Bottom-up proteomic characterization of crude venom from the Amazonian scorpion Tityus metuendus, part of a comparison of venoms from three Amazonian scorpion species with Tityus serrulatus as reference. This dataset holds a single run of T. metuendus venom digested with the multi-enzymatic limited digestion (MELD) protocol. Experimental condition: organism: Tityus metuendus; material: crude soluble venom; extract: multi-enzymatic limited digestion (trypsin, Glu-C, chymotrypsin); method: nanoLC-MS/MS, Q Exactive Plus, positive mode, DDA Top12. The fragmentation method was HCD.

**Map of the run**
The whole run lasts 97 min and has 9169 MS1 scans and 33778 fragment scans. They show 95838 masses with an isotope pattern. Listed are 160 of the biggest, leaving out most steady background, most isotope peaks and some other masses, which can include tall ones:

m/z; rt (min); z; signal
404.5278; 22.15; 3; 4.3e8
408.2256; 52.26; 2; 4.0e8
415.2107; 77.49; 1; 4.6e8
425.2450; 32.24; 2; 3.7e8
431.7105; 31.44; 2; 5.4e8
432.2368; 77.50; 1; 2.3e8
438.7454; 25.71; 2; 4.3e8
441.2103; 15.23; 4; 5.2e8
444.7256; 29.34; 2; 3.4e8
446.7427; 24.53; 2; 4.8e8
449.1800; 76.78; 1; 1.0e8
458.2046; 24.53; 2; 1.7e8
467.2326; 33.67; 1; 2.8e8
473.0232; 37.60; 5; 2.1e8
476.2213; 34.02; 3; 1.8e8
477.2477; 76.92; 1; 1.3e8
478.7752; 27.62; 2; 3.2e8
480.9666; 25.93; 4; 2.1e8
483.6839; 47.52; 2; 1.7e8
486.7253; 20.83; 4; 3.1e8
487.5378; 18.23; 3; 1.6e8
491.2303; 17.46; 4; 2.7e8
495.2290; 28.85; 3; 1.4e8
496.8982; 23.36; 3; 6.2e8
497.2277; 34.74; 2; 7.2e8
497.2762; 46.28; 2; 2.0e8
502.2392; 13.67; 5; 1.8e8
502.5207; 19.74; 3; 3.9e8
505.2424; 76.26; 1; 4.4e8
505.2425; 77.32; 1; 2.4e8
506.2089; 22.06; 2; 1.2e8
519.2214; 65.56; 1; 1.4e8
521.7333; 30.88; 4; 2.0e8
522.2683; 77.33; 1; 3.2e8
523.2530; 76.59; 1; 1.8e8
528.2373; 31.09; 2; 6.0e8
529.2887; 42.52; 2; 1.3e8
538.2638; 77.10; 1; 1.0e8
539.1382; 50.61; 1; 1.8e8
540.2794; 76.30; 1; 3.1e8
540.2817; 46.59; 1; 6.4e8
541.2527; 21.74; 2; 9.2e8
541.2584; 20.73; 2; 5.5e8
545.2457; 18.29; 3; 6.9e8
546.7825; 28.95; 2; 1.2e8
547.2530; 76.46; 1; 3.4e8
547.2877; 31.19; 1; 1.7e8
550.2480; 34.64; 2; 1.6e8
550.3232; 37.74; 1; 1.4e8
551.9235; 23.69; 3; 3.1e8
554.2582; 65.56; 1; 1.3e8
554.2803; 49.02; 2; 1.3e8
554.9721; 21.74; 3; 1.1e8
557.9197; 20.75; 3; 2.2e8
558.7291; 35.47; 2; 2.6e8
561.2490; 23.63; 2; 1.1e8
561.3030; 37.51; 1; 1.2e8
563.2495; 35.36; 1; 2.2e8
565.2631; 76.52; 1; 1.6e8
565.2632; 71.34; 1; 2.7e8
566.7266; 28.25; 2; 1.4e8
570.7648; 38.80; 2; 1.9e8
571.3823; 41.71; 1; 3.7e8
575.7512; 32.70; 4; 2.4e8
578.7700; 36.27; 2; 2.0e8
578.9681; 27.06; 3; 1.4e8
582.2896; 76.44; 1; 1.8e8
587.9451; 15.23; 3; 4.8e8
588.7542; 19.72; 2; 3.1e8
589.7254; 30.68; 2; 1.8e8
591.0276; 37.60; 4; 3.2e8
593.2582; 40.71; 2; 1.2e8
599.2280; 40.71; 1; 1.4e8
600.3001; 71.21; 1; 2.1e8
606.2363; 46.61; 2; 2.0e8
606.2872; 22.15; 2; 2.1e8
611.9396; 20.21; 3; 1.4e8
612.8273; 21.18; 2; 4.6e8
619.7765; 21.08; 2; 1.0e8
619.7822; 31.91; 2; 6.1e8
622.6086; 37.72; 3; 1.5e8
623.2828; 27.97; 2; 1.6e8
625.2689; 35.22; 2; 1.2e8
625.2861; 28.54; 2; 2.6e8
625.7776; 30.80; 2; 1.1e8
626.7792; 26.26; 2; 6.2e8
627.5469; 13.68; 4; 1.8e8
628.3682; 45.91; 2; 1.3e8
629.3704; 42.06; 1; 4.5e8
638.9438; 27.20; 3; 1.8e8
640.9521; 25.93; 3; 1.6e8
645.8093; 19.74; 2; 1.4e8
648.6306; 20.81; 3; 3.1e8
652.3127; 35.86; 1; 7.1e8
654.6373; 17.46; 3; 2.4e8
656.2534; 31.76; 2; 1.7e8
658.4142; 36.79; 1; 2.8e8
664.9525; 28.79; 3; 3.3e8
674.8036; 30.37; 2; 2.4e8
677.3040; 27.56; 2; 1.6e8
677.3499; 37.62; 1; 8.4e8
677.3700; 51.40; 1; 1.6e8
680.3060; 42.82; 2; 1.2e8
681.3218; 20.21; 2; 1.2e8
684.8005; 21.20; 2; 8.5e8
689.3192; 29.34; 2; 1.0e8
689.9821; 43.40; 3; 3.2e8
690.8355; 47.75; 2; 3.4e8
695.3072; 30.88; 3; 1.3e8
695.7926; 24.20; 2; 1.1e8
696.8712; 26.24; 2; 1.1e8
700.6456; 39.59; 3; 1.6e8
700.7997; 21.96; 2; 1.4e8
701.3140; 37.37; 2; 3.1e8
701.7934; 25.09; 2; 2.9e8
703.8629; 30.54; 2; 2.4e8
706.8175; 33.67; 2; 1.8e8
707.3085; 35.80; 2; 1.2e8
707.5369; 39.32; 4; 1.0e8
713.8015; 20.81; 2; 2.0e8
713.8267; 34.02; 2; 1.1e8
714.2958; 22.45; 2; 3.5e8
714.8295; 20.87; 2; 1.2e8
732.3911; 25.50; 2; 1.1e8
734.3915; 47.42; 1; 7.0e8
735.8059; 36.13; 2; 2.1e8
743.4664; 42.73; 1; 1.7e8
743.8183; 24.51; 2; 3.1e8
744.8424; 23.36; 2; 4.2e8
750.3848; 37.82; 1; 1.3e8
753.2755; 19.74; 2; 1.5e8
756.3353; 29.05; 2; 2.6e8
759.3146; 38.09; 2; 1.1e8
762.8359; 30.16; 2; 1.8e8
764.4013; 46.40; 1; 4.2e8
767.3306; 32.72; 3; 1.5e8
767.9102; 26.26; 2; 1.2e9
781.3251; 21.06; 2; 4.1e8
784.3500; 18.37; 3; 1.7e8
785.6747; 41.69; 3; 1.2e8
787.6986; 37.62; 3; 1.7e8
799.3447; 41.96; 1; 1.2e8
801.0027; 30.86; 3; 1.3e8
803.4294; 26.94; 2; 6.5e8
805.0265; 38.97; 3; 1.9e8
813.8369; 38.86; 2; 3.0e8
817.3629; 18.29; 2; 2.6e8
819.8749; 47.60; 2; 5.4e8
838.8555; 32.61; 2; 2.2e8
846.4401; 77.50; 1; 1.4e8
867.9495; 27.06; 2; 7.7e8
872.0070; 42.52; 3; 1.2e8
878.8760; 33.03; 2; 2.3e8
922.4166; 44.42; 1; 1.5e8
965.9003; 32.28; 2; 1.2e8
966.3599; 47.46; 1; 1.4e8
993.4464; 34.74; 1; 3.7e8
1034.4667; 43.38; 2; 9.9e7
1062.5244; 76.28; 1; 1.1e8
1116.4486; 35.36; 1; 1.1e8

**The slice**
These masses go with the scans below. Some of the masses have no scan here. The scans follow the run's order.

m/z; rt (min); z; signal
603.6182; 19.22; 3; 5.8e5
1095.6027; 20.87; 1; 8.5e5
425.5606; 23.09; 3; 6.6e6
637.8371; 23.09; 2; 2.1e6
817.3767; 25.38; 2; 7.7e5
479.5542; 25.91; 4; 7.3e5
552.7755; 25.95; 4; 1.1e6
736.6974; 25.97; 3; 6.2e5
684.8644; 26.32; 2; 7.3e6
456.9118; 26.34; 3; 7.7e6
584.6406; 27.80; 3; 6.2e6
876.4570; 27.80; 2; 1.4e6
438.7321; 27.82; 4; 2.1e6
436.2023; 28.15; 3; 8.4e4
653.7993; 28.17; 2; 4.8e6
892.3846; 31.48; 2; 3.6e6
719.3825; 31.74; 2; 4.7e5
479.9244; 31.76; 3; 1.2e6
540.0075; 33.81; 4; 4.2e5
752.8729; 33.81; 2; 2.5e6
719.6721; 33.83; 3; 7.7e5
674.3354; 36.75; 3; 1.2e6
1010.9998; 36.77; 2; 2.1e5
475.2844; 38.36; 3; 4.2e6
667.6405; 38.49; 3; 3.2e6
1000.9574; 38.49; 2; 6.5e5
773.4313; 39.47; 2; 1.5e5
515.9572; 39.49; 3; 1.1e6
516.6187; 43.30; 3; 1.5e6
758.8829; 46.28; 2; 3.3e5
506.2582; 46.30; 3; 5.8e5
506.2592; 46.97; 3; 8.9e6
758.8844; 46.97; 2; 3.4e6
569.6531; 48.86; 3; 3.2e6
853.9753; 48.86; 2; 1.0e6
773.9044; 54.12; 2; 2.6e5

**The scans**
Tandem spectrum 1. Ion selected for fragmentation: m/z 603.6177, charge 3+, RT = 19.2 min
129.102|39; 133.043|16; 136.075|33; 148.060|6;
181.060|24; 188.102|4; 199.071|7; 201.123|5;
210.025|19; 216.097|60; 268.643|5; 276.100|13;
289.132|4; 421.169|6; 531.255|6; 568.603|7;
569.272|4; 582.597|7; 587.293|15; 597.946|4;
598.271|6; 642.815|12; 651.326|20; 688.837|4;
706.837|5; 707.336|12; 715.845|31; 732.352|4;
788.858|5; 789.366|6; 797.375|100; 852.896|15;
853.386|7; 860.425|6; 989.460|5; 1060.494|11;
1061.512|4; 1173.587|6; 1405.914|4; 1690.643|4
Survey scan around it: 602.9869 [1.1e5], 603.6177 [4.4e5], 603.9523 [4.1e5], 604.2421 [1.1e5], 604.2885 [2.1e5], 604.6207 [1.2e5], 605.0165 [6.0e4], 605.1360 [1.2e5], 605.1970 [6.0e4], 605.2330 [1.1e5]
Annotation: {"y1": 148.060, "y6": 732.352, "y7": 860.425, "y8": 989.460, "y9": 1060.494, "y10": 1173.587, "y10^2": 587.293, "y11^2": 651.326, "y12^2": 715.845, "y13^2": 797.375, "b2": 216.097, "y11-NH3^2": 642.815, "y12-H2O^2": 706.837, "y12-NH3^2": 707.336, "y13-NH3^2": 788.858, "y14-NH3^2": 852.896, "b2-NH3": 199.071, "a2": 188.102, "precursor-NH3^3": 597.946, "int QYE": 421.169, "immonium Y": 136.075, "y13-NH3^2 M+1": 789.366}
First choice: SQYEQLAEQNRKDAE
P(correct): 0.99
Alternative assignments: none

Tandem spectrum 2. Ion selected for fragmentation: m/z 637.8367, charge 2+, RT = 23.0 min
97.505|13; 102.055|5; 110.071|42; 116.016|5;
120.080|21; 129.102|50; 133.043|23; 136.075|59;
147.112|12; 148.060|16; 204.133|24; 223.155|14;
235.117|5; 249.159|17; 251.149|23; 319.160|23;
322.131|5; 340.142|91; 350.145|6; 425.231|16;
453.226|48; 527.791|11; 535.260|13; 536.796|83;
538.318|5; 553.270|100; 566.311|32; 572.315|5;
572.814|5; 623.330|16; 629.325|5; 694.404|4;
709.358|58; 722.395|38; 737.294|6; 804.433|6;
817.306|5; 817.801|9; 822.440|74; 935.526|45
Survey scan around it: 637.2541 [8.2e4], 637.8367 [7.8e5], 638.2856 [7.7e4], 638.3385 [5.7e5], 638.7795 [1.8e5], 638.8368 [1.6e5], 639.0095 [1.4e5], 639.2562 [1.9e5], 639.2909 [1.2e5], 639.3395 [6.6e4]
Annotation: {"y1": 147.112, "y2": 204.133, "y3": 319.160, "y5": 553.270, "y7": 709.358, "y8": 822.440, "y9": 935.526, "y10^2": 536.796, "y11^2": 572.315, "b3": 340.142, "b4": 453.226, "b5": 566.311, "b6": 623.330, "b7": 722.395, "y1-H2O": 129.102, "y5-H2O": 535.260, "y8-H2O": 804.433, "y10-H2O^2": 527.791, "b3-H2O": 322.131, "a4": 425.231, "a5": 538.318, "a7": 694.404, "precursor-NH3^2": 629.325, "int HL-CO": 223.155, "int PH": 235.117, "int HL": 251.149, "int PHD": 350.145, "immonium H": 110.071, "y11^2 M+1": 572.814}
First choice: MAHLLGVPHDGK
P(correct): 0.99
Alternative assignments: none

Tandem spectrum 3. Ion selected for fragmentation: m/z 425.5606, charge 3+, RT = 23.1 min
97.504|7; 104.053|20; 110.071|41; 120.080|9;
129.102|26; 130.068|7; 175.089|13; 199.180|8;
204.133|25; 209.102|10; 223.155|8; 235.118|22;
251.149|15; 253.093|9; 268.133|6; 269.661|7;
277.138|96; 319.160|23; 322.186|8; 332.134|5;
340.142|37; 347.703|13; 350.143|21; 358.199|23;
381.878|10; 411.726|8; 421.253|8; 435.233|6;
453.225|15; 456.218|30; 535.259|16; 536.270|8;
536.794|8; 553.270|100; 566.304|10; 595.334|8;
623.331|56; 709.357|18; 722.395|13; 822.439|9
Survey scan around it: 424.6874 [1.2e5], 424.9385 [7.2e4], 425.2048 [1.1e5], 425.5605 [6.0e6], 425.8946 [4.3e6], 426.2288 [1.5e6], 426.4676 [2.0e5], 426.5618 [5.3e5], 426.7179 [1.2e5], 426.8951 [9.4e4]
The same neutral mass as scan 2, at another charge and at about the same time. The peaks in common include that scan's b6, b7, y2, y3, y5, y7, y8 and y10^2.
Annotation: {"y2": 204.133, "y3": 319.160, "y4": 456.218, "y5": 553.270, "y5^2": 277.138, "y7": 709.357, "y8": 822.439, "y8^2": 411.726, "y10^2": 536.794, "y10^3": 358.199, "y11^3": 381.878, "b3": 340.142, "b4": 453.225, "b5": 566.304, "b6": 623.331, "b7": 722.395, "b10^2": 536.270, "y1-H2O": 129.102, "y5-H2O": 535.259, "y5-H2O^2": 268.133, "a2": 175.089, "a6": 595.334, "int AH": 209.102, "int HL-CO": 223.155, "int PH": 235.118, "int HL": 251.149, "int HD": 253.093, "int AHL": 322.186, "int PHD": 350.143, "int HLLG": 421.253, "immonium M": 104.053, "immonium H": 110.071}
First choice: MAHLLGVPHDGK
P(correct): 0.99
Alternative assignments: none

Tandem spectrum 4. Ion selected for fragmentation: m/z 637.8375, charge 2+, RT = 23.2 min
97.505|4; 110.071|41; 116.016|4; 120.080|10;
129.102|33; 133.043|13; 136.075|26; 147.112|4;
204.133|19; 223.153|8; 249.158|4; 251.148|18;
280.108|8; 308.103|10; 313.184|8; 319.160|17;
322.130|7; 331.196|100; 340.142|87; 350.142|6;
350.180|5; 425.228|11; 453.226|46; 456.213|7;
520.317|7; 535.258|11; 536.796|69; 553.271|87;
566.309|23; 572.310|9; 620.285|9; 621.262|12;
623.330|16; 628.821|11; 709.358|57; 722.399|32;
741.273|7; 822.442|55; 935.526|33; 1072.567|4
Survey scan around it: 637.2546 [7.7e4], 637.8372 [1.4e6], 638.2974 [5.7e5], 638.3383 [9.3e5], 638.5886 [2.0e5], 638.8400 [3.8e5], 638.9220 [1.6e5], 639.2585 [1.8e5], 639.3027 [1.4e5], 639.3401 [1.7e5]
The same neutral mass as scan 3, in a different charge state and at about the same time. Shared peaks include that scan's b7, y2, y3, y4, y5, y7, y8 and y10^2.
Annotation: {"y1": 147.112, "y2": 204.133, "y3": 319.160, "y4": 456.213, "y5": 553.271, "y7": 709.358, "y8": 822.442, "y9": 935.526, "y10^2": 536.796, "y11^2": 572.310, "b3": 340.142, "b4": 453.226, "b5": 566.309, "b6": 623.330, "b7": 722.399, "y1-H2O": 129.102, "y5-H2O": 535.258, "b3-H2O": 322.130, "a4": 425.228, "int HL-CO": 223.153, "int HL": 251.148, "int PHD": 350.142, "immonium H": 110.071}
First choice: MAHLLGVPHDGK
P(correct): 0.99
Alternative assignments: none

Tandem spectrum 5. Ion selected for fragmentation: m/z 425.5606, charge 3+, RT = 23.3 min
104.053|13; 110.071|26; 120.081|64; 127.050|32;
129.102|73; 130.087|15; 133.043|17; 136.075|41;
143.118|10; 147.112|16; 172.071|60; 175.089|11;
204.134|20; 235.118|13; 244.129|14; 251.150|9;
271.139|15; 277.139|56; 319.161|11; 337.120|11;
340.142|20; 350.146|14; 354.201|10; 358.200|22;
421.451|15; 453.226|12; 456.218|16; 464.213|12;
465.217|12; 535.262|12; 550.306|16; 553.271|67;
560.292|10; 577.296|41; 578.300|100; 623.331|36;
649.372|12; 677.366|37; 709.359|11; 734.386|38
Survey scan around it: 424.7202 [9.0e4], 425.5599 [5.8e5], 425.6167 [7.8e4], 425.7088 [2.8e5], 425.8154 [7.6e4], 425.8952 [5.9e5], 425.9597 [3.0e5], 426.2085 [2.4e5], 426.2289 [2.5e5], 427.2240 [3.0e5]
The same precursor as scan 3 and at about the same time. Recurring here: scan 3's b6, y2, y3, y4, y5, y5^2, y7 and y10^3.
Annotation: {"y1": 147.112, "y2": 204.134, "y3": 319.161, "y4": 456.218, "y5": 553.271, "y5^2": 277.139, "y7": 709.359, "y10^3": 358.200, "b3": 340.142, "b4": 453.226, "b6": 623.331, "y1-H2O": 129.102, "y1-NH3": 130.087, "y5-H2O": 535.262, "a2": 175.089, "int PHD": 350.146, "immonium M": 104.053, "immonium H": 110.071}
First choice: MAHLLGVPHDGK
P(correct): 0.99
Alternative assignments: none

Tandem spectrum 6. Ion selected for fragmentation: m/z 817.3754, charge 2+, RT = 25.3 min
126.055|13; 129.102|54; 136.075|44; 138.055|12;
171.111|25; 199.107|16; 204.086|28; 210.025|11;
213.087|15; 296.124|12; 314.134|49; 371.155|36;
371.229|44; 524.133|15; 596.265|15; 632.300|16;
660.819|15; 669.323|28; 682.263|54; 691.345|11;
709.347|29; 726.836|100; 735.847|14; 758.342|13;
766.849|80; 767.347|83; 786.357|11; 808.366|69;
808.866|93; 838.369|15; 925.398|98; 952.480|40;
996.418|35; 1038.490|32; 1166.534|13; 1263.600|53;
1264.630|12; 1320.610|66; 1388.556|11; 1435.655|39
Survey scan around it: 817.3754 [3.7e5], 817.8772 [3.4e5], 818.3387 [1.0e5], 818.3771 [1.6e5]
Annotation: {"y6": 682.263, "y7": 838.369, "y8": 925.398, "y9": 1038.490, "y10": 1166.534, "y11": 1263.600, "y11^2": 632.300, "y12": 1320.610, "y14^2": 766.849, "b2": 199.107, "b3": 314.134, "b4": 371.155, "b6": 596.265, "b7": 709.347, "b9": 952.480, "b13^2": 669.323, "b14^2": 726.836, "y14-NH3^2": 758.342, "b3-H2O": 296.124, "b7-H2O": 691.345, "a2": 171.111, "precursor-H2O^2": 808.366, "precursor-NH3^2": 808.866, "int PD": 213.087, "immonium Y": 136.075, "y14^2 M+1": 767.347}
First choice: TPDGPQISRPSSNDY
P(correct): 0.99
Alternative assignments: none

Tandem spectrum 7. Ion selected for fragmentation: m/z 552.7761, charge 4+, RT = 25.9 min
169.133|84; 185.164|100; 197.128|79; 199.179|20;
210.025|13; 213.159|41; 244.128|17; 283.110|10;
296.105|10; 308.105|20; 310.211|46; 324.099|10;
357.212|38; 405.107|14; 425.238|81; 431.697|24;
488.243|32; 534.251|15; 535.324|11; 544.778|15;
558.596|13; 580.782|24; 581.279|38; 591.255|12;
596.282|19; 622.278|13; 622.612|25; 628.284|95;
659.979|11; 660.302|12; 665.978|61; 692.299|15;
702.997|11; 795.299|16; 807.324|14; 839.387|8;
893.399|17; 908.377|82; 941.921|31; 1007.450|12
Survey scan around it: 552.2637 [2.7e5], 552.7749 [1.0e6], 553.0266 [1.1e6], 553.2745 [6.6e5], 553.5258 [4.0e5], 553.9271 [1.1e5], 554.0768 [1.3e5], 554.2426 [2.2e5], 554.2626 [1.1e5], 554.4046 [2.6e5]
Annotation: {"y5": 591.255, "y6": 692.299, "y7": 807.324, "y8": 908.377, "y15^2": 893.399, "y16^2": 941.921, "y16^3": 628.284, "y17^3": 665.978, "b2": 213.159, "a2": 185.164}
First choice: VILPNNDRHQITDTTNGHY
P(correct): 0.90
Alternative assignments: none

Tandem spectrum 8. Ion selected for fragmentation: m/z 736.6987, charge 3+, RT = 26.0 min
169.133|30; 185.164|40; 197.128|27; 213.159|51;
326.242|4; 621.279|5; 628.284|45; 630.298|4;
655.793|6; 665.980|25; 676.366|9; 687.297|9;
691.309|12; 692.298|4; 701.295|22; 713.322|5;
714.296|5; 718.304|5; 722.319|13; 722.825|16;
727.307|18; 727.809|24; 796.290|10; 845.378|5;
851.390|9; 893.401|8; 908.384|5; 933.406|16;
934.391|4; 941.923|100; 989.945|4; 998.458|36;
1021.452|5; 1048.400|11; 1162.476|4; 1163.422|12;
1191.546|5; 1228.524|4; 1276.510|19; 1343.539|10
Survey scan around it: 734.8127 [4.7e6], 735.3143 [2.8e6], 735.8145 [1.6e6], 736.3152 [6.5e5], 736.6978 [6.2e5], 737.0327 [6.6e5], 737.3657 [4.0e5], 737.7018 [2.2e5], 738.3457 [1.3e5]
The same neutral mass as scan 7, in a different charge state and at about the same time. Shared peaks include that scan's b2, y6, y8, y15^2, y16^2, y16^3 and y17^3.
Annotation: {"y6": 692.298, "y8": 908.384, "y9": 1021.452, "y15^2": 893.401, "y16^2": 941.923, "y16^3": 628.284, "y17^2": 998.458, "y17^3": 665.980, "b2": 213.159, "b3": 326.242, "y12-NH3^2": 713.322, "y16-NH3^2": 933.406, "y17-NH3^2": 989.945, "a2": 185.164}
First choice: VILPNNDRHQITDTTNGHY
P(correct): 0.90
Alternative assignments: none

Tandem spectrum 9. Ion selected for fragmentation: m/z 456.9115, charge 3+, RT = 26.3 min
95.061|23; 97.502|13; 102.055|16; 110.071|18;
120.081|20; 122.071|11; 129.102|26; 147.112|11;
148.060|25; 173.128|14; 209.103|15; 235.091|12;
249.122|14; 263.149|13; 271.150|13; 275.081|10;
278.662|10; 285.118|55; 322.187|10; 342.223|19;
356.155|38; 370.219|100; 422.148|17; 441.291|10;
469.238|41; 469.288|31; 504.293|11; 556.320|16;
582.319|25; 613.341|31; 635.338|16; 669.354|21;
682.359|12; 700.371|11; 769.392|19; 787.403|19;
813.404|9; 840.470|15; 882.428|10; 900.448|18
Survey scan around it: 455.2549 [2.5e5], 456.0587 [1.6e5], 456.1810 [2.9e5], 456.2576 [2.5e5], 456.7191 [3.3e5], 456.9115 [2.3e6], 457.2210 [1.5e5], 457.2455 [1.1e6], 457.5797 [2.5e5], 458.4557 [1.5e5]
Annotation: {"y1": 148.060, "y2": 285.118, "y3": 356.155, "y4": 469.238, "y5": 582.319, "y6": 669.354, "y8": 813.404, "y9": 900.448, "b2": 271.150, "b3": 370.219, "b4": 469.288, "b5": 556.320, "b5^2": 278.662, "b6": 613.341, "b7": 700.371, "b8": 787.403, "y9-H2O": 882.428, "b7-H2O": 682.359, "b8-H2O": 769.392, "a3": 342.223, "a4": 441.291, "int AH": 209.103, "int LAH": 322.187, "immonium E": 102.055, "immonium H": 110.071}
First choice: RNVVSGSSLLAHE
P(correct): 0.99
Alternative assignments: none

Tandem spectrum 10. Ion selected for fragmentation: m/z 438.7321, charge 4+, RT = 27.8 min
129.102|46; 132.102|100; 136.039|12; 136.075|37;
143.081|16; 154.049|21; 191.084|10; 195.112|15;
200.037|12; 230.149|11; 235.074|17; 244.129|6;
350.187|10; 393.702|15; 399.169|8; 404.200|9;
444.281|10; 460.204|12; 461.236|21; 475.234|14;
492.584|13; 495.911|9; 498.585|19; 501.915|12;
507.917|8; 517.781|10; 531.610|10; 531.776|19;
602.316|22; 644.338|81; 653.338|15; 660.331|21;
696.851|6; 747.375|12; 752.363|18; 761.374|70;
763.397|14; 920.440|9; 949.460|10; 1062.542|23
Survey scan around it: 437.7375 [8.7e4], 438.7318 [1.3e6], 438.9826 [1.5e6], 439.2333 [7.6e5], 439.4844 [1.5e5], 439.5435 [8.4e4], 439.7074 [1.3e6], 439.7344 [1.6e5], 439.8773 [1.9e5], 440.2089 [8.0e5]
Annotation: {"y1": 132.102, "b2": 230.149, "b5": 602.316, "b6^2": 350.187, "b7^2": 393.702, "b8": 949.460, "b8^2": 475.234, "b9": 1062.542, "b9^2": 531.776, "b11^2": 653.338, "b12^2": 696.851, "b13^2": 761.374, "b13^3": 507.917, "b11-H2O^2": 644.338, "b13-H2O^2": 752.363, "int KD": 244.129, "int KDSE": 460.204, "int PSYI": 461.236, "immonium Y": 136.075}
First choice: TKKDEPSYIKDSEVL
P(correct): 0.99
Alternative assignments: none

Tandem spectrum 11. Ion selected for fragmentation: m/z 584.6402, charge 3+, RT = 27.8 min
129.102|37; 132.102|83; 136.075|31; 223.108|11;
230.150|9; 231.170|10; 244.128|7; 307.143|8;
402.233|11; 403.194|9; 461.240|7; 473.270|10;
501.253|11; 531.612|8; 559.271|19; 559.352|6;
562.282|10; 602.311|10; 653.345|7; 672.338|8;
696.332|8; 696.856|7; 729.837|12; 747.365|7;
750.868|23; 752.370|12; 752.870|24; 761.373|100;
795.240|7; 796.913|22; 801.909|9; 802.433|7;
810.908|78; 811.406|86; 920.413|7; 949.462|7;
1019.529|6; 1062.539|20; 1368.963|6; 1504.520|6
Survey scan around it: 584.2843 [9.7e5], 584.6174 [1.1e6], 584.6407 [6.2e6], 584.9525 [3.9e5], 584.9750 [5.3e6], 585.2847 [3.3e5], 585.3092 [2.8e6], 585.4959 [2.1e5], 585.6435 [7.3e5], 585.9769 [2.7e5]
Same neutral mass as scan 10, in a different charge state and at about the same time. Shared peaks include scan 10's b2, b5, b8, b9, b11^2, b12^2, b13^2 and y1.
Annotation: {"y1": 132.102, "y2": 231.170, "y5": 562.282, "y7^2": 402.233, "b2": 230.150, "b4": 473.270, "b5": 602.311, "b8": 949.462, "b9": 1062.539, "b11^2": 653.345, "b12^2": 696.856, "b13^2": 761.373, "b14^2": 810.908, "b13-H2O^2": 752.370, "b13-NH3^2": 752.870, "b14-H2O^2": 801.909, "int KD": 244.128, "int PSYI": 461.240, "immonium Y": 136.075, "b14^2 M+1": 811.406}
First choice: TKKDEPSYIKDSEVL
P(correct): 0.99
Alternative assignments: none

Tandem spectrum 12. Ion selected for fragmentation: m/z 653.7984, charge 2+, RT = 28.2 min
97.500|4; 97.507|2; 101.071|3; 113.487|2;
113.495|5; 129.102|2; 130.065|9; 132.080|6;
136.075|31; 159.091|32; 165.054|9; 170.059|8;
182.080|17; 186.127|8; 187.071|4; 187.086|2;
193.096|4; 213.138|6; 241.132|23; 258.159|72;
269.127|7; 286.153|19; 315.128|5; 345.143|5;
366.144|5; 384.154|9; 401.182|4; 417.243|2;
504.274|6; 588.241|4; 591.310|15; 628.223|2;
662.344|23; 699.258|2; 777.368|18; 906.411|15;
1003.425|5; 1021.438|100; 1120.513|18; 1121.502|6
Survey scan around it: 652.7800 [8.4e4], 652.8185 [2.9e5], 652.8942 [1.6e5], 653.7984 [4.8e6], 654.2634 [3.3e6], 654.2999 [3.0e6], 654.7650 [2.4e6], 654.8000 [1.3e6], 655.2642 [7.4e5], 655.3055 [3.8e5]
Annotation: {"y3": 417.243, "y4": 504.274, "y5": 591.310, "y6": 662.344, "y7": 777.368, "y8": 906.411, "y9": 1021.438, "y10": 1120.513, "b2": 286.153, "b3": 401.182, "b9": 1003.425, "a2": 258.159, "int DA": 187.071, "immonium W": 159.091}
First choice: WVDEDASSLRE
P(correct): 0.99
Alternative assignments: none

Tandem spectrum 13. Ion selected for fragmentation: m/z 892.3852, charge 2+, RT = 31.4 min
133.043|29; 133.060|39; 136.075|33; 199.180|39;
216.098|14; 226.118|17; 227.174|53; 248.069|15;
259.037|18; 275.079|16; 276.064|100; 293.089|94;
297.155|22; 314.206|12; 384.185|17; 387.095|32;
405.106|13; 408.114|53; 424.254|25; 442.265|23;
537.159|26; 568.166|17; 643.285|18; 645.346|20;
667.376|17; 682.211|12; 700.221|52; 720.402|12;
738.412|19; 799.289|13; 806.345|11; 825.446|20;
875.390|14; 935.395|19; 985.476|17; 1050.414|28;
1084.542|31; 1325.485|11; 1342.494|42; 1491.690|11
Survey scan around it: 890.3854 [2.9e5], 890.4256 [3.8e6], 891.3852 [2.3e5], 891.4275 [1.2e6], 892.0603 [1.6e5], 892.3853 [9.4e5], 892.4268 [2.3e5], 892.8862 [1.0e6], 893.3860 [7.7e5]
Annotation: {"y1": 133.060, "y12": 1342.494, "b2": 227.174, "b3": 314.206, "b4": 442.265, "b6": 667.376, "b7": 738.412, "b8": 825.446, "b4-H2O": 424.254, "b7-H2O": 720.402, "a2": 199.180, "int PQA": 297.155, "int PQAS": 384.185, "immonium Y": 136.075}
First choice: LLSQPQASCVYEDCNN
P(correct): 0.90
Alternative assignments: none

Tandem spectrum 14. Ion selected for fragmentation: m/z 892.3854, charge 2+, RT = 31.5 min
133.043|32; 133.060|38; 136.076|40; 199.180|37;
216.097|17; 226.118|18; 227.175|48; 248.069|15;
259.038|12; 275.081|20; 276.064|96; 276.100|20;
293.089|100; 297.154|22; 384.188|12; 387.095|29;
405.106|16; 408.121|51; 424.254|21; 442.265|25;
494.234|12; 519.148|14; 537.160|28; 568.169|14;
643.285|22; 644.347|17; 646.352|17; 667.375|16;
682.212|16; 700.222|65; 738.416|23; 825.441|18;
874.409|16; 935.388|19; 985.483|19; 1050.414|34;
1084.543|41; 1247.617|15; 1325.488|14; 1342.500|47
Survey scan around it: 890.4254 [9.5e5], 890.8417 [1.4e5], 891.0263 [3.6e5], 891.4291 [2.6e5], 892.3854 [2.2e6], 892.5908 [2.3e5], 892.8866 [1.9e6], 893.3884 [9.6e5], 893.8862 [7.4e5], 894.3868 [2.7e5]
The same precursor as scan 13 and at about the same time. Shared peaks include scan 13's b2, b4, b6, b7, b8, y1 and y12.
Annotation: {"y1": 133.060, "y12": 1342.500, "b2": 227.175, "b4": 442.265, "b6": 667.375, "b7": 738.416, "b8": 825.441, "b4-H2O": 424.254, "a2": 199.180, "int PQA": 297.154, "int PQAS": 384.188, "immonium Y": 136.076}
First choice: LLSQPQASCVYEDCNN
P(correct): 0.90
Alternative assignments: none

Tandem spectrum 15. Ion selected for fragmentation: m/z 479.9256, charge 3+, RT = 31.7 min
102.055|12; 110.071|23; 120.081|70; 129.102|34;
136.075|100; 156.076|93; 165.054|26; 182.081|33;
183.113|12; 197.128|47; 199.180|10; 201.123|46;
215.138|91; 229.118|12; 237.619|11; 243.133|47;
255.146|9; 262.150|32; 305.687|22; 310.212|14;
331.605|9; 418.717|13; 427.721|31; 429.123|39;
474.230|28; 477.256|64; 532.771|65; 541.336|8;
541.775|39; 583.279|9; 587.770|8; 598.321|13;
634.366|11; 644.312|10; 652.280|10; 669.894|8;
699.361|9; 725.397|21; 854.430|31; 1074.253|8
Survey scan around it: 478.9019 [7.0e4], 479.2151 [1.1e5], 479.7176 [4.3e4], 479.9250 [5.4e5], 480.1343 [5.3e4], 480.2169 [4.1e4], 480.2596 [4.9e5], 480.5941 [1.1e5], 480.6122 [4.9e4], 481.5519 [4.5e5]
Annotation: {"y1": 156.076, "y2": 255.146, "y5^2": 305.687, "y6": 725.397, "y7": 854.430, "y7^2": 427.721, "y8^2": 477.256, "y9^2": 541.775, "y10^2": 598.321, "b2": 243.133, "y7-H2O^2": 418.717, "y9-H2O^2": 532.771, "a1": 102.055, "a2": 215.138, "int EV-CO": 201.123, "int EV": 229.118, "immonium H": 110.071}
First choice: ELIEVEDNKIVH
P(correct): 0.99
Alternative assignments: none

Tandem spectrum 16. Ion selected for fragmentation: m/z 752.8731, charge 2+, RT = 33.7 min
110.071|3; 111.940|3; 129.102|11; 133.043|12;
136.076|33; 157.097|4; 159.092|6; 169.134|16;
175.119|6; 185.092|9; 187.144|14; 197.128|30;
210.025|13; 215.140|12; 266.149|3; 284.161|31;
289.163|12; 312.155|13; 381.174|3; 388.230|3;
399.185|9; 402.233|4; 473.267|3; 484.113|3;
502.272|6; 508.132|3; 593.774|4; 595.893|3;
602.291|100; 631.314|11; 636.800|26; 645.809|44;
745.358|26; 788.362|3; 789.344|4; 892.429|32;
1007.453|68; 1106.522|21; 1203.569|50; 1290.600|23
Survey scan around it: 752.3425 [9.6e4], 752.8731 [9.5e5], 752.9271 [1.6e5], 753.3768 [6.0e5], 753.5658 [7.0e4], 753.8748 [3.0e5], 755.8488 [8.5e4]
Annotation: {"y1": 175.119, "y2": 289.163, "y3": 388.230, "y4": 502.272, "y5": 631.314, "y6": 745.358, "y7": 892.429, "y8": 1007.453, "y9": 1106.522, "y10": 1203.569, "y10^2": 602.291, "y11": 1290.600, "y11^2": 645.809, "b2": 215.140, "y10-NH3^2": 593.774, "y11-H2O^2": 636.800, "b2-H2O": 197.128, "b3-H2O": 284.161, "a2": 187.144, "int SP-CO": 157.097, "int SP": 185.092, "int PVD": 312.155, "int SPVD": 399.185}
First choice: LTSPVDFNENVNR
P(correct): 0.99
Alternative assignments: none

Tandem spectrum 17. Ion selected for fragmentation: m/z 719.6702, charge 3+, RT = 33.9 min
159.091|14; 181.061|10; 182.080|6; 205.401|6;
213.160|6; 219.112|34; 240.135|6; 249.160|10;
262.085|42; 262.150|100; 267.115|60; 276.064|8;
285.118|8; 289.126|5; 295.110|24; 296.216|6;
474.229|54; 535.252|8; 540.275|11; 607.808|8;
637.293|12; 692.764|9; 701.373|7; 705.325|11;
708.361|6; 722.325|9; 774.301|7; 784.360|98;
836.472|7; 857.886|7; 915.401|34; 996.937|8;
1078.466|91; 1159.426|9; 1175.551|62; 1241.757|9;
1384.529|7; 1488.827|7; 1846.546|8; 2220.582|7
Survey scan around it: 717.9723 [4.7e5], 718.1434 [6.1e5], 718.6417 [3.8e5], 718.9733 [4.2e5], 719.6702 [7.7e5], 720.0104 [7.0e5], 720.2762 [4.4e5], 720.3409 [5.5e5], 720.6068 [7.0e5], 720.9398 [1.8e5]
Annotation: {"y2": 262.150, "y4": 474.229, "y5": 637.293, "y6": 784.360, "y7": 915.401, "y8": 1078.466, "b6": 708.361, "b9^2": 540.275, "int YM-CO": 267.115, "int YM": 295.110, "int YKNE": 535.252}
First choice: RSLSTYKNEYMFYPDSR
P(correct): 0.90
Alternative assignments: none

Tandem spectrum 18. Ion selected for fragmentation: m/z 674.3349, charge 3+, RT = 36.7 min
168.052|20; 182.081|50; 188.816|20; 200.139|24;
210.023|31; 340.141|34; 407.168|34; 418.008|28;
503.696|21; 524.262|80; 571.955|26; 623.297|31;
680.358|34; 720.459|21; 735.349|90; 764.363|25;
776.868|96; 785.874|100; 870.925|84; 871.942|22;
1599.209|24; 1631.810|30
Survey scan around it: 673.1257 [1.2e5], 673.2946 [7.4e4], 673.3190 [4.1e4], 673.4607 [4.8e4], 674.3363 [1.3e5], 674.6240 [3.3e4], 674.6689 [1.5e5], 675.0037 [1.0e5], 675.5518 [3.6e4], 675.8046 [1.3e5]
Annotation: {"y1": 182.081, "b3": 340.141, "b5": 524.262, "b7": 680.358, "b15^2": 735.349, "b16^2": 785.874, "b18^2": 870.925, "b16-H2O^2": 776.868, "int PHDG": 407.168}
First choice: MAHALGVPHDGASPQTIGVY
P(correct): 0.90
Alternative assignments: none

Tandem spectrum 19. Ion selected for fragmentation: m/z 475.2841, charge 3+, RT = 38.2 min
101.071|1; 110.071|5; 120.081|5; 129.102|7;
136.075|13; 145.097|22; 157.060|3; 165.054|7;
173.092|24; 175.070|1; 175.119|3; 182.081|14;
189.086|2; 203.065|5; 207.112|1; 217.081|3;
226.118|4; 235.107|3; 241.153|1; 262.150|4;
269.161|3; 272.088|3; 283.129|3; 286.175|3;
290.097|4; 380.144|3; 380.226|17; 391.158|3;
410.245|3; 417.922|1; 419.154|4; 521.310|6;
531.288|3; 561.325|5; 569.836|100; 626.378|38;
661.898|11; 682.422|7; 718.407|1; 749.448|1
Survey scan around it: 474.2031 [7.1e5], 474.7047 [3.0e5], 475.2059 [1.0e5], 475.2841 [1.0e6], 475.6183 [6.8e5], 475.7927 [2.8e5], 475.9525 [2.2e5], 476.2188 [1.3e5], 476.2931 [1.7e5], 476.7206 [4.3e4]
Annotation: {"y1": 175.119, "y2": 262.150, "y5": 531.288, "y9^2": 521.310, "y10^2": 569.836, "y10^3": 380.226, "y11^2": 626.378, "y11^3": 417.922, "y12^2": 661.898, "b2": 173.092, "b3": 286.175, "y10-NH3^2": 561.325, "a2": 145.097, "int TS": 189.086, "int PQ": 226.118, "immonium Q": 101.071}
First choice: TALPQLRLPATSR
P(correct): 0.99
Alternative assignments: none

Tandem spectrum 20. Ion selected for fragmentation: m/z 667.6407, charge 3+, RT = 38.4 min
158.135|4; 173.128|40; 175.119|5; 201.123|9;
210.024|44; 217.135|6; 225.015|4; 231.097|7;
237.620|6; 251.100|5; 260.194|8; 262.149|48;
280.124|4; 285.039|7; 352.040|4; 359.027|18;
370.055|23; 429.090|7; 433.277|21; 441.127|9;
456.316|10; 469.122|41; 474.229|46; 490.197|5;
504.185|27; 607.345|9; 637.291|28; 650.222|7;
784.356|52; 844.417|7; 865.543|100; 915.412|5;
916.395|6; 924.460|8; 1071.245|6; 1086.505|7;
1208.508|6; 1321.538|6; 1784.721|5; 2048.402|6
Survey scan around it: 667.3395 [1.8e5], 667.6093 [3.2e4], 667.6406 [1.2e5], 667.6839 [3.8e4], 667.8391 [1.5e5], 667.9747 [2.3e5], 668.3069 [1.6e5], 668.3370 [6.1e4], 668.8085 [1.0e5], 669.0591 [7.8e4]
Compared with scan 17, this peptide measures about 156.09 Da lighter. Shared peaks include that scan's y2, y4, y5 and y6.
Annotation: {"y1": 175.119, "y2": 262.149, "y4": 474.229, "y4^2": 237.620, "y5": 637.291, "y6": 784.356, "y10": 1321.538, "b2": 201.123, "b9": 1086.505, "a2": 173.128}
First choice: SLSTYKNEYMFYPDSR
P(correct): 0.99
Alternative assignments: none

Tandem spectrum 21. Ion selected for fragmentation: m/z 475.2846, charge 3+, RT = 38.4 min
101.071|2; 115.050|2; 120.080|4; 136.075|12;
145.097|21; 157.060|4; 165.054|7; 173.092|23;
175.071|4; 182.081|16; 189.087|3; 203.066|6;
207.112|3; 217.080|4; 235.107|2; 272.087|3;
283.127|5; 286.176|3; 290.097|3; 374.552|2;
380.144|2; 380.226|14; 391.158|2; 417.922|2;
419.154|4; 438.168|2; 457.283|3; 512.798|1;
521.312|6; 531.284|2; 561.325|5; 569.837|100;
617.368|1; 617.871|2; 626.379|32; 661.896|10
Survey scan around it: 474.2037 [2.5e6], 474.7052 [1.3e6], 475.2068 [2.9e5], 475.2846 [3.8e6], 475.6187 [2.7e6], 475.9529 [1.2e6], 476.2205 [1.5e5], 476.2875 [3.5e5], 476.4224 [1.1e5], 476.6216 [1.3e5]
The same precursor as scan 19 and at about the same time. Recurring here: that scan's b3, y5, y9^2, y10^2, y10^3, y11^2, y11^3 and y12^2.
Annotation: {"y5": 531.284, "y8^2": 457.283, "y9^2": 521.312, "y10^2": 569.837, "y10^3": 380.226, "y11^2": 626.379, "y11^3": 417.922, "y12^2": 661.896, "b2": 173.092, "b3": 286.176, "y9-NH3^2": 512.798, "y10-NH3^2": 561.325, "y11-H2O^2": 617.368, "y11-NH3^2": 617.871, "a2": 145.097, "int TS": 189.087, "immonium Q": 101.071}
First choice: TALPQLRLPATSR
P(correct): 0.99
Alternative assignments: none

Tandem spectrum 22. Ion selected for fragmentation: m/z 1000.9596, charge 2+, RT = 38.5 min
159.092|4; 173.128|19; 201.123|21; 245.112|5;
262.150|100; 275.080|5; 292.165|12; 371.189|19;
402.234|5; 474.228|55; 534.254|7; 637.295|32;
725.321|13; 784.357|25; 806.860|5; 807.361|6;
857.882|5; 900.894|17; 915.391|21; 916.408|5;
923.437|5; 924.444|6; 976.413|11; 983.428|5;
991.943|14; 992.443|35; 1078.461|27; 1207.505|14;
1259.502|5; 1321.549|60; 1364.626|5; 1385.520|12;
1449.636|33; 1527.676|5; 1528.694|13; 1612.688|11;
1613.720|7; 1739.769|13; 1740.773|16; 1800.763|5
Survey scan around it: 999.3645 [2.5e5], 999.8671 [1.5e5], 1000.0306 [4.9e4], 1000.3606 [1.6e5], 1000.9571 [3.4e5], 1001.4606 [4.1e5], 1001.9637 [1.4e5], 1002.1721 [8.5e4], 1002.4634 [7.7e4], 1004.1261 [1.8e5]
Same neutral mass as scan 20, in a different charge state and at about the same time. Shared peaks include scan 20's b2, y2, y4, y5, y6 and y10.
Annotation: {"y2": 262.150, "y4": 474.228, "y5": 637.295, "y6": 784.357, "y7": 915.391, "y8": 1078.461, "y9": 1207.505, "y10": 1321.549, "y11": 1449.636, "y11^2": 725.321, "y12": 1612.688, "y12^2": 806.860, "y14": 1800.763, "y14^2": 900.894, "b2": 201.123, "b8": 923.437, "b11": 1364.626, "b12": 1527.676, "b14": 1739.769, "b4-H2O": 371.189, "b5-H2O": 534.254, "a2": 173.128, "precursor-H2O^2": 991.943, "precursor-NH3^2": 992.443, "int YK": 292.165, "y12^2 M+1": 807.361, "b14 M+1": 1740.773}
First choice: SLSTYKNEYMFYPDSR
P(correct): 0.99
Alternative assignments: none

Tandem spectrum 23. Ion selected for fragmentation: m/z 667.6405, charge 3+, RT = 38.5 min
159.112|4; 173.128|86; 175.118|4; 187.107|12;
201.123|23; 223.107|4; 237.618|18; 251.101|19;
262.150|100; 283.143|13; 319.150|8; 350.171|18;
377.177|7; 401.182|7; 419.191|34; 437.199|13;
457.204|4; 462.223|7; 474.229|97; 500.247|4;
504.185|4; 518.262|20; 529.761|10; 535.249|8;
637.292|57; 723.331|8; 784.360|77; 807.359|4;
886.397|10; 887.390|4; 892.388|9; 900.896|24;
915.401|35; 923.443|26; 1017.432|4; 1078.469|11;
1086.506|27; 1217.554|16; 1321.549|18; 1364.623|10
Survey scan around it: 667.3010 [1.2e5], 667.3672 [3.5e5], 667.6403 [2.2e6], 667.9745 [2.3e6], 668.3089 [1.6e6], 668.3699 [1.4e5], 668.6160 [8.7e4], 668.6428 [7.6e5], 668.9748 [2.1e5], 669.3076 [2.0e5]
The same precursor as scan 20 and at about the same time. Recurring here: scan 20's b9, y1, y2, y4, y4^2, y5, y6 and y10.
Annotation: {"y1": 175.118, "y2": 262.150, "y3": 377.177, "y4": 474.229, "y4^2": 237.618, "y5": 637.292, "y5^2": 319.150, "y6": 784.360, "y7": 915.401, "y8": 1078.469, "y10": 1321.549, "y14^2": 900.896, "b2": 201.123, "b8": 923.443, "b8^2": 462.223, "b9": 1086.506, "b10": 1217.554, "b11": 1364.623, "y4-NH3": 457.204, "y14-NH3^2": 892.388, "b9-NH3^2": 535.249, "a2": 173.128}
First choice: SLSTYKNEYMFYPDSR
P(correct): 0.99
Alternative assignments: none

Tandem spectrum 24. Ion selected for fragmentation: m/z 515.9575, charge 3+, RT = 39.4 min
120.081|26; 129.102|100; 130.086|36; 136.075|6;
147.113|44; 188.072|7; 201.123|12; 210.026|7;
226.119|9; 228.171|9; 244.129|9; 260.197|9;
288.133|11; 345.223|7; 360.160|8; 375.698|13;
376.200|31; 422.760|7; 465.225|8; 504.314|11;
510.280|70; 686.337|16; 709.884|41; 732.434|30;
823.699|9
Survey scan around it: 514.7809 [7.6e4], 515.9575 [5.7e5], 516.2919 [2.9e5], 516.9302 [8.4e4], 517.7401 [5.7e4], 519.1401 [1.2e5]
Annotation: {"y1": 147.113, "y2": 260.197, "y6": 732.434, "b2": 244.129, "b6": 686.337, "y1-H2O": 129.102, "y1-NH3": 130.086, "b2-H2O": 226.119, "precursor-NH3^3": 510.280, "int DIM": 360.160}
First choice: KDDVLDKDIMLIK
P(correct): 0.99
Alternative assignments: none

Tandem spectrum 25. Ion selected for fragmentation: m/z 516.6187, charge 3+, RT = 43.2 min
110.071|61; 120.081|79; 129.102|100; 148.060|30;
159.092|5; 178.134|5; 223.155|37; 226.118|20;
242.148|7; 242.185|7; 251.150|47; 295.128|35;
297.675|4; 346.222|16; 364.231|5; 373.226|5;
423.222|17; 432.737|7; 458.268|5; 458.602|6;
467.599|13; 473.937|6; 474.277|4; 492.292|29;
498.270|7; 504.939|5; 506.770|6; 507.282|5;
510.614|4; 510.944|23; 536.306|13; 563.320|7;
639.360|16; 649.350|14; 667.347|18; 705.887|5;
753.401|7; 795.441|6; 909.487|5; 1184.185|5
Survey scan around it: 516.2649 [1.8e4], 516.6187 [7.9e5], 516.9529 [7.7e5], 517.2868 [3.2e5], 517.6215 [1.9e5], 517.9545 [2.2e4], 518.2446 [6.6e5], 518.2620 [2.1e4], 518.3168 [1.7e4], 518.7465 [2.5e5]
Annotation: {"y1": 148.060, "y2": 295.128, "y3": 423.222, "y4": 536.306, "y5": 667.347, "y6": 795.441, "y7": 909.487, "y10^2": 649.350, "y11^2": 705.887, "b2": 251.150, "b3": 364.231, "b4": 492.292, "b5": 639.360, "b6": 753.401, "b8^2": 506.770, "b3-H2O": 346.222, "b4-H2O": 474.277, "b7-NH3^2": 432.737, "a2": 223.155, "precursor-H2O^3": 510.614, "precursor-NH3^3": 510.944, "int LQ": 242.148, "int IK": 242.185, "int KMI": 373.226, "immonium H": 110.071, "immonium F": 120.081}
First choice: HLLQFNKMIKFE
P(correct): 0.50
Alternative assignments: HLLQFNKMLKFE [0.50]

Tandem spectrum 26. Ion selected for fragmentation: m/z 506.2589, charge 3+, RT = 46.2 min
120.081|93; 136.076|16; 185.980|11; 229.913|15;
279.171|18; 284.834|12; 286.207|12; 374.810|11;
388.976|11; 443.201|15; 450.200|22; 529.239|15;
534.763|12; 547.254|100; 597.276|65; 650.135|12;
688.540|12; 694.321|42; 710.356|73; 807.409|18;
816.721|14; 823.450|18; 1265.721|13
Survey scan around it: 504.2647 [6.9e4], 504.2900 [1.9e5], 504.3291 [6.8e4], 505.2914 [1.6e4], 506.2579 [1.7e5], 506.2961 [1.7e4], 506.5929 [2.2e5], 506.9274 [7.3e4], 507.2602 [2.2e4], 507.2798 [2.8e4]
Annotation: {"y4": 450.200, "y5": 547.254, "y6": 694.321, "y7": 807.409, "b4": 443.201, "b6": 597.276, "b7": 710.356, "b8": 823.450, "y5-H2O": 529.239, "immonium F": 120.081}
First choice: HFSAPGLIFPDGMK
P(correct): 0.90
Alternative assignments: none

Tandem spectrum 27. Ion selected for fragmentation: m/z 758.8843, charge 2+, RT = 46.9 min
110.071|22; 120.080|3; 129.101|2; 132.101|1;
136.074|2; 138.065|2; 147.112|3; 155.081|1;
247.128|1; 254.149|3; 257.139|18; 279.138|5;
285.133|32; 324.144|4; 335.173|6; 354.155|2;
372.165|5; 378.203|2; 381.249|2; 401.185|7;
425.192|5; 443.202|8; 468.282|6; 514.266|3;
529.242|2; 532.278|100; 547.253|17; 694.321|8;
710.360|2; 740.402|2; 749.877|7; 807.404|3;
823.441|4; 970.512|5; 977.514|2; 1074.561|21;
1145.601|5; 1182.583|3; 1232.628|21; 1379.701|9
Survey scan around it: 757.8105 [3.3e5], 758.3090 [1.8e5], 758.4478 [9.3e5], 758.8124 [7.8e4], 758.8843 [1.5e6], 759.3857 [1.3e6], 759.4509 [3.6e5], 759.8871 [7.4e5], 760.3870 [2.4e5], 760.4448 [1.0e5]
The same neutral mass as scan 26, in a different charge state. The peaks in common include scan 26's b4, b7, b8, y5, y6 and y7.
Annotation: {"y1": 147.112, "y3": 335.173, "y5": 547.253, "y6": 694.321, "y7": 807.404, "y9": 977.514, "y10": 1074.561, "y11": 1145.601, "y12": 1232.628, "y13": 1379.701, "b2": 285.133, "b3": 372.165, "b4": 443.202, "b7": 710.360, "b8": 823.441, "b9": 970.512, "b11": 1182.583, "y1-H2O": 129.101, "y5-H2O": 529.242, "b3-H2O": 354.155, "b4-H2O": 425.192, "a2": 257.139, "precursor-H2O^2": 749.877, "int PG": 155.081, "int PGLI": 381.249, "immonium H": 110.071, "immonium F": 120.080}
First choice: HFSAPGLIFPDGMK
P(correct): 0.99
Alternative assignments: none

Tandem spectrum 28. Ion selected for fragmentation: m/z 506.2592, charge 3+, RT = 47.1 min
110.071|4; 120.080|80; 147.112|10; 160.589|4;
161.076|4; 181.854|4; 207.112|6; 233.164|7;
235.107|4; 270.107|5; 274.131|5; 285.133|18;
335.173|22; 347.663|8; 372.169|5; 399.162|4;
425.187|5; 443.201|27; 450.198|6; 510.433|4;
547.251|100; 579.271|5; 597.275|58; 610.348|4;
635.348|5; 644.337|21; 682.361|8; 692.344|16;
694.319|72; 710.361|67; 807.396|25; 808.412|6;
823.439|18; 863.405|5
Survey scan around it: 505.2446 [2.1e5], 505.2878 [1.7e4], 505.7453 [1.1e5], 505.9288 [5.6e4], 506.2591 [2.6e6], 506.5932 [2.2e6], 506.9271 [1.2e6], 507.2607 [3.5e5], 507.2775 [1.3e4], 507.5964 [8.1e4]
Same precursor as scan 26. The peaks in common include scan 26's b4, b6, b7, b8, y4, y5, y6 and y7.
Annotation: {"y1": 147.112, "y3": 335.173, "y4": 450.198, "y5": 547.251, "y5^2": 274.131, "y6": 694.319, "y6^2": 347.663, "y7": 807.396, "b2": 285.133, "b3": 372.169, "b4": 443.201, "b6": 597.275, "b7": 710.361, "b8": 823.439, "b4-H2O": 425.187, "b6-H2O": 579.271, "b7-H2O": 692.344, "a7": 682.361, "int FS-CO": 207.112, "int FS": 235.107, "int PDG": 270.107, "immonium H": 110.071, "immonium F": 120.080}
First choice: HFSAPGLIFPDGMK
P(correct): 0.99
Alternative assignments: none

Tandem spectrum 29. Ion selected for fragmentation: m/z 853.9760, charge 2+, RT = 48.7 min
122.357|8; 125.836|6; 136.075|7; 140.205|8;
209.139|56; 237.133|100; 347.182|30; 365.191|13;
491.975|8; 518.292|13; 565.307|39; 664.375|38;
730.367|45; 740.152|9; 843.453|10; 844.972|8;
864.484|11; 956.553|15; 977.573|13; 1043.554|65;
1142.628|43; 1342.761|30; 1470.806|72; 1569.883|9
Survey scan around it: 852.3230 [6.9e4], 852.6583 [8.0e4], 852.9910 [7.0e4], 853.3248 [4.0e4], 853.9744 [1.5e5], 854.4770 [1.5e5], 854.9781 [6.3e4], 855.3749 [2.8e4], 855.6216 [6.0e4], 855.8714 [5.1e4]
Annotation: {"y4": 518.292, "y6": 730.367, "y7": 843.453, "y9": 1043.554, "y10": 1142.628, "y12": 1342.761, "y13": 1470.806, "y14": 1569.883, "b2": 237.133, "b3": 365.191, "b5": 565.307, "b6": 664.375, "b8": 864.484, "b9": 977.573, "b3-H2O": 347.182, "a2": 209.139, "precursor-H2O^2": 844.972}
First choice: HVQSLVSLIPDETLR
P(correct): 0.99
Alternative assignments: none

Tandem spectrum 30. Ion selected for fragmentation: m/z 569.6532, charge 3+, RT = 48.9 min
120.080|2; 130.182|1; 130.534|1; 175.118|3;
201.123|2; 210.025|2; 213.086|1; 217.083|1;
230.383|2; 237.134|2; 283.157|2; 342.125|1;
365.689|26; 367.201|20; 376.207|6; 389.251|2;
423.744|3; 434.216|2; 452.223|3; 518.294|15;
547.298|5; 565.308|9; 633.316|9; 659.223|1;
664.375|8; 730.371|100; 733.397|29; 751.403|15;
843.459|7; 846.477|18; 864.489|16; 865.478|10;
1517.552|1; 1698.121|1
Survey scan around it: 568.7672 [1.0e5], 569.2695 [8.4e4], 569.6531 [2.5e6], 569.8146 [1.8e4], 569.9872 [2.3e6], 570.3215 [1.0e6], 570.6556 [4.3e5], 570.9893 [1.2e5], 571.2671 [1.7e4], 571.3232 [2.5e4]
The same neutral mass as scan 29, at another charge and at about the same time. Recurring here: that scan's b2, b5, b6, b8, y4, y6 and y7.
Annotation: {"y1": 175.118, "y3": 389.251, "y4": 518.294, "y5": 633.316, "y6": 730.371, "y6^2": 365.689, "y7": 843.459, "b2": 237.134, "b4": 452.223, "b5": 565.308, "b5^2": 283.157, "b6": 664.375, "b7": 751.403, "b7^2": 376.207, "b8": 864.489, "b4-H2O": 434.216, "b5-H2O": 547.298, "b7-H2O": 733.397, "b7-H2O^2": 367.201, "b8-H2O": 846.477, "b8-H2O^2": 423.744, "int SL": 201.123, "int PD": 213.086}
First choice: HVQSLVSLIPDETLR
P(correct): 0.99
Alternative assignments: none

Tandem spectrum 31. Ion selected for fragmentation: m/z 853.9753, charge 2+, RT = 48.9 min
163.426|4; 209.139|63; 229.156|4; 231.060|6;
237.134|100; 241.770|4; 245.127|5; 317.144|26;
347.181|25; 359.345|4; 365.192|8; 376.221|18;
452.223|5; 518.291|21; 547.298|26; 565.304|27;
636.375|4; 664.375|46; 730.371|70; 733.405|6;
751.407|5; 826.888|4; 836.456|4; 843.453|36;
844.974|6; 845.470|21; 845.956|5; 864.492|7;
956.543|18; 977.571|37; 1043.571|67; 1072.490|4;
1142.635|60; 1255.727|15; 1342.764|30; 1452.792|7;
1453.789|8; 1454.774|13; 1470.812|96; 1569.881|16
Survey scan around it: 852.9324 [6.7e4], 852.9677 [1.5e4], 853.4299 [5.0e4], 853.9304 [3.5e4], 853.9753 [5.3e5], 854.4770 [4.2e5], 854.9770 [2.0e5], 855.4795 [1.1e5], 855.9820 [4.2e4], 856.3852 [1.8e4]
Same precursor as scan 29 and at about the same time. The peaks in common include that scan's y4, y6, y7, y9, y10, y12, y13 and y14.
Annotation: {"y4": 518.291, "y6": 730.371, "y7": 843.453, "y8": 956.543, "y9": 1043.571, "y10": 1142.635, "y11": 1255.727, "y12": 1342.764, "y13": 1470.812, "y14": 1569.881, "b2": 237.134, "b3": 365.192, "b4": 452.223, "b5": 565.304, "b6": 664.375, "b7": 751.407, "b8": 864.492, "b9": 977.571, "y13-H2O": 1452.792, "y13-NH3": 1453.789, "b3-H2O": 347.181, "b5-H2O": 547.298, "a2": 209.139, "precursor-H2O^2": 844.974}
First choice: HVQSLVSLIPDETLR
P(correct): 0.99
Alternative assignments: none

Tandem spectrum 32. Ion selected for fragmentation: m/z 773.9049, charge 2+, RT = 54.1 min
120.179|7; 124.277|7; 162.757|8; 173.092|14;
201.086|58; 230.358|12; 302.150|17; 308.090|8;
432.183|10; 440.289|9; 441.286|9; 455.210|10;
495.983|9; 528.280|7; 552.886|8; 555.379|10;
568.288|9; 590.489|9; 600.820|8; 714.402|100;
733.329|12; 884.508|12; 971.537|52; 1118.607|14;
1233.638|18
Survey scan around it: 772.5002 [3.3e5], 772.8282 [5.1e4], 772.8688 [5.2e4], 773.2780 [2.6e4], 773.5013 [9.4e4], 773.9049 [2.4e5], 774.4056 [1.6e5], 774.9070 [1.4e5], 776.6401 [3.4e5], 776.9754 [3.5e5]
Annotation: {"y6": 714.402, "y8": 884.508, "y9": 971.537, "y10": 1118.607, "y11": 1233.638, "b2": 201.086, "a2": 173.092, "int IPED": 455.210}
First choice: AEIDFSGIPEDIIK
P(correct): 0.90
Alternative assignments: none

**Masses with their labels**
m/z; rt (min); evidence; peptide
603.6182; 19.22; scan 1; SQYEQLAEQNRKDAE
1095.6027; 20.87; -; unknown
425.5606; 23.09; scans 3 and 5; MAHLLGVPHDGK
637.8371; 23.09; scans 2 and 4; MAHLLGVPHDGK
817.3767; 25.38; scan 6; TPDGPQISRPSSNDY
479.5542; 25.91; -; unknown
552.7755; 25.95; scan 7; VILPNNDRHQITDTTNGHY
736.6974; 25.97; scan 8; VILPNNDRHQITDTTNGHY
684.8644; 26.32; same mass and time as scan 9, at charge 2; RNVVSGSSLLAHE
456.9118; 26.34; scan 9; RNVVSGSSLLAHE
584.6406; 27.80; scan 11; TKKDEPSYIKDSEVL
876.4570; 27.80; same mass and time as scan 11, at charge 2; TKKDEPSYIKDSEVL
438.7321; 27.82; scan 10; TKKDEPSYIKDSEVL
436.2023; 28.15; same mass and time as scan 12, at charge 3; WVDEDASSLRE
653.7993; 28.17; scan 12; WVDEDASSLRE
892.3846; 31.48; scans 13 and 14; LLSQPQASCVYEDCNN
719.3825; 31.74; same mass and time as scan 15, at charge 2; ELIEVEDNKIVH
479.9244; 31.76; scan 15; ELIEVEDNKIVH
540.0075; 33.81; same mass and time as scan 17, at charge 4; RSLSTYKNEYMFYPDSR
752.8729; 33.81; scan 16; LTSPVDFNENVNR
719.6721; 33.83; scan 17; RSLSTYKNEYMFYPDSR
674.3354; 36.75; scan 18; MAHALGVPHDGASPQTIGVY
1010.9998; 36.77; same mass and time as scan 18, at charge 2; MAHALGVPHDGASPQTIGVY
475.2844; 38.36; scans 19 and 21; TALPQLRLPATSR
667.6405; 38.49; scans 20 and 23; SLSTYKNEYMFYPDSR
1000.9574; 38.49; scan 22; SLSTYKNEYMFYPDSR
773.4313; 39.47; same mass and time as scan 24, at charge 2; KDDVLDKDIMLIK
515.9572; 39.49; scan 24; KDDVLDKDIMLIK
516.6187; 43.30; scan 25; HLLQFNKMIKFE (I or L uncertain)
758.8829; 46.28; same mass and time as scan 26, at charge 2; HFSAPGLIFPDGMK
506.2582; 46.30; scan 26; HFSAPGLIFPDGMK
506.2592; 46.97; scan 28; HFSAPGLIFPDGMK
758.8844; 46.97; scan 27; HFSAPGLIFPDGMK
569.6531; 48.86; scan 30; HVQSLVSLIPDETLR
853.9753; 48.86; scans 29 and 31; HVQSLVSLIPDETLR
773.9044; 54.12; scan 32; AEIDFSGIPEDIIK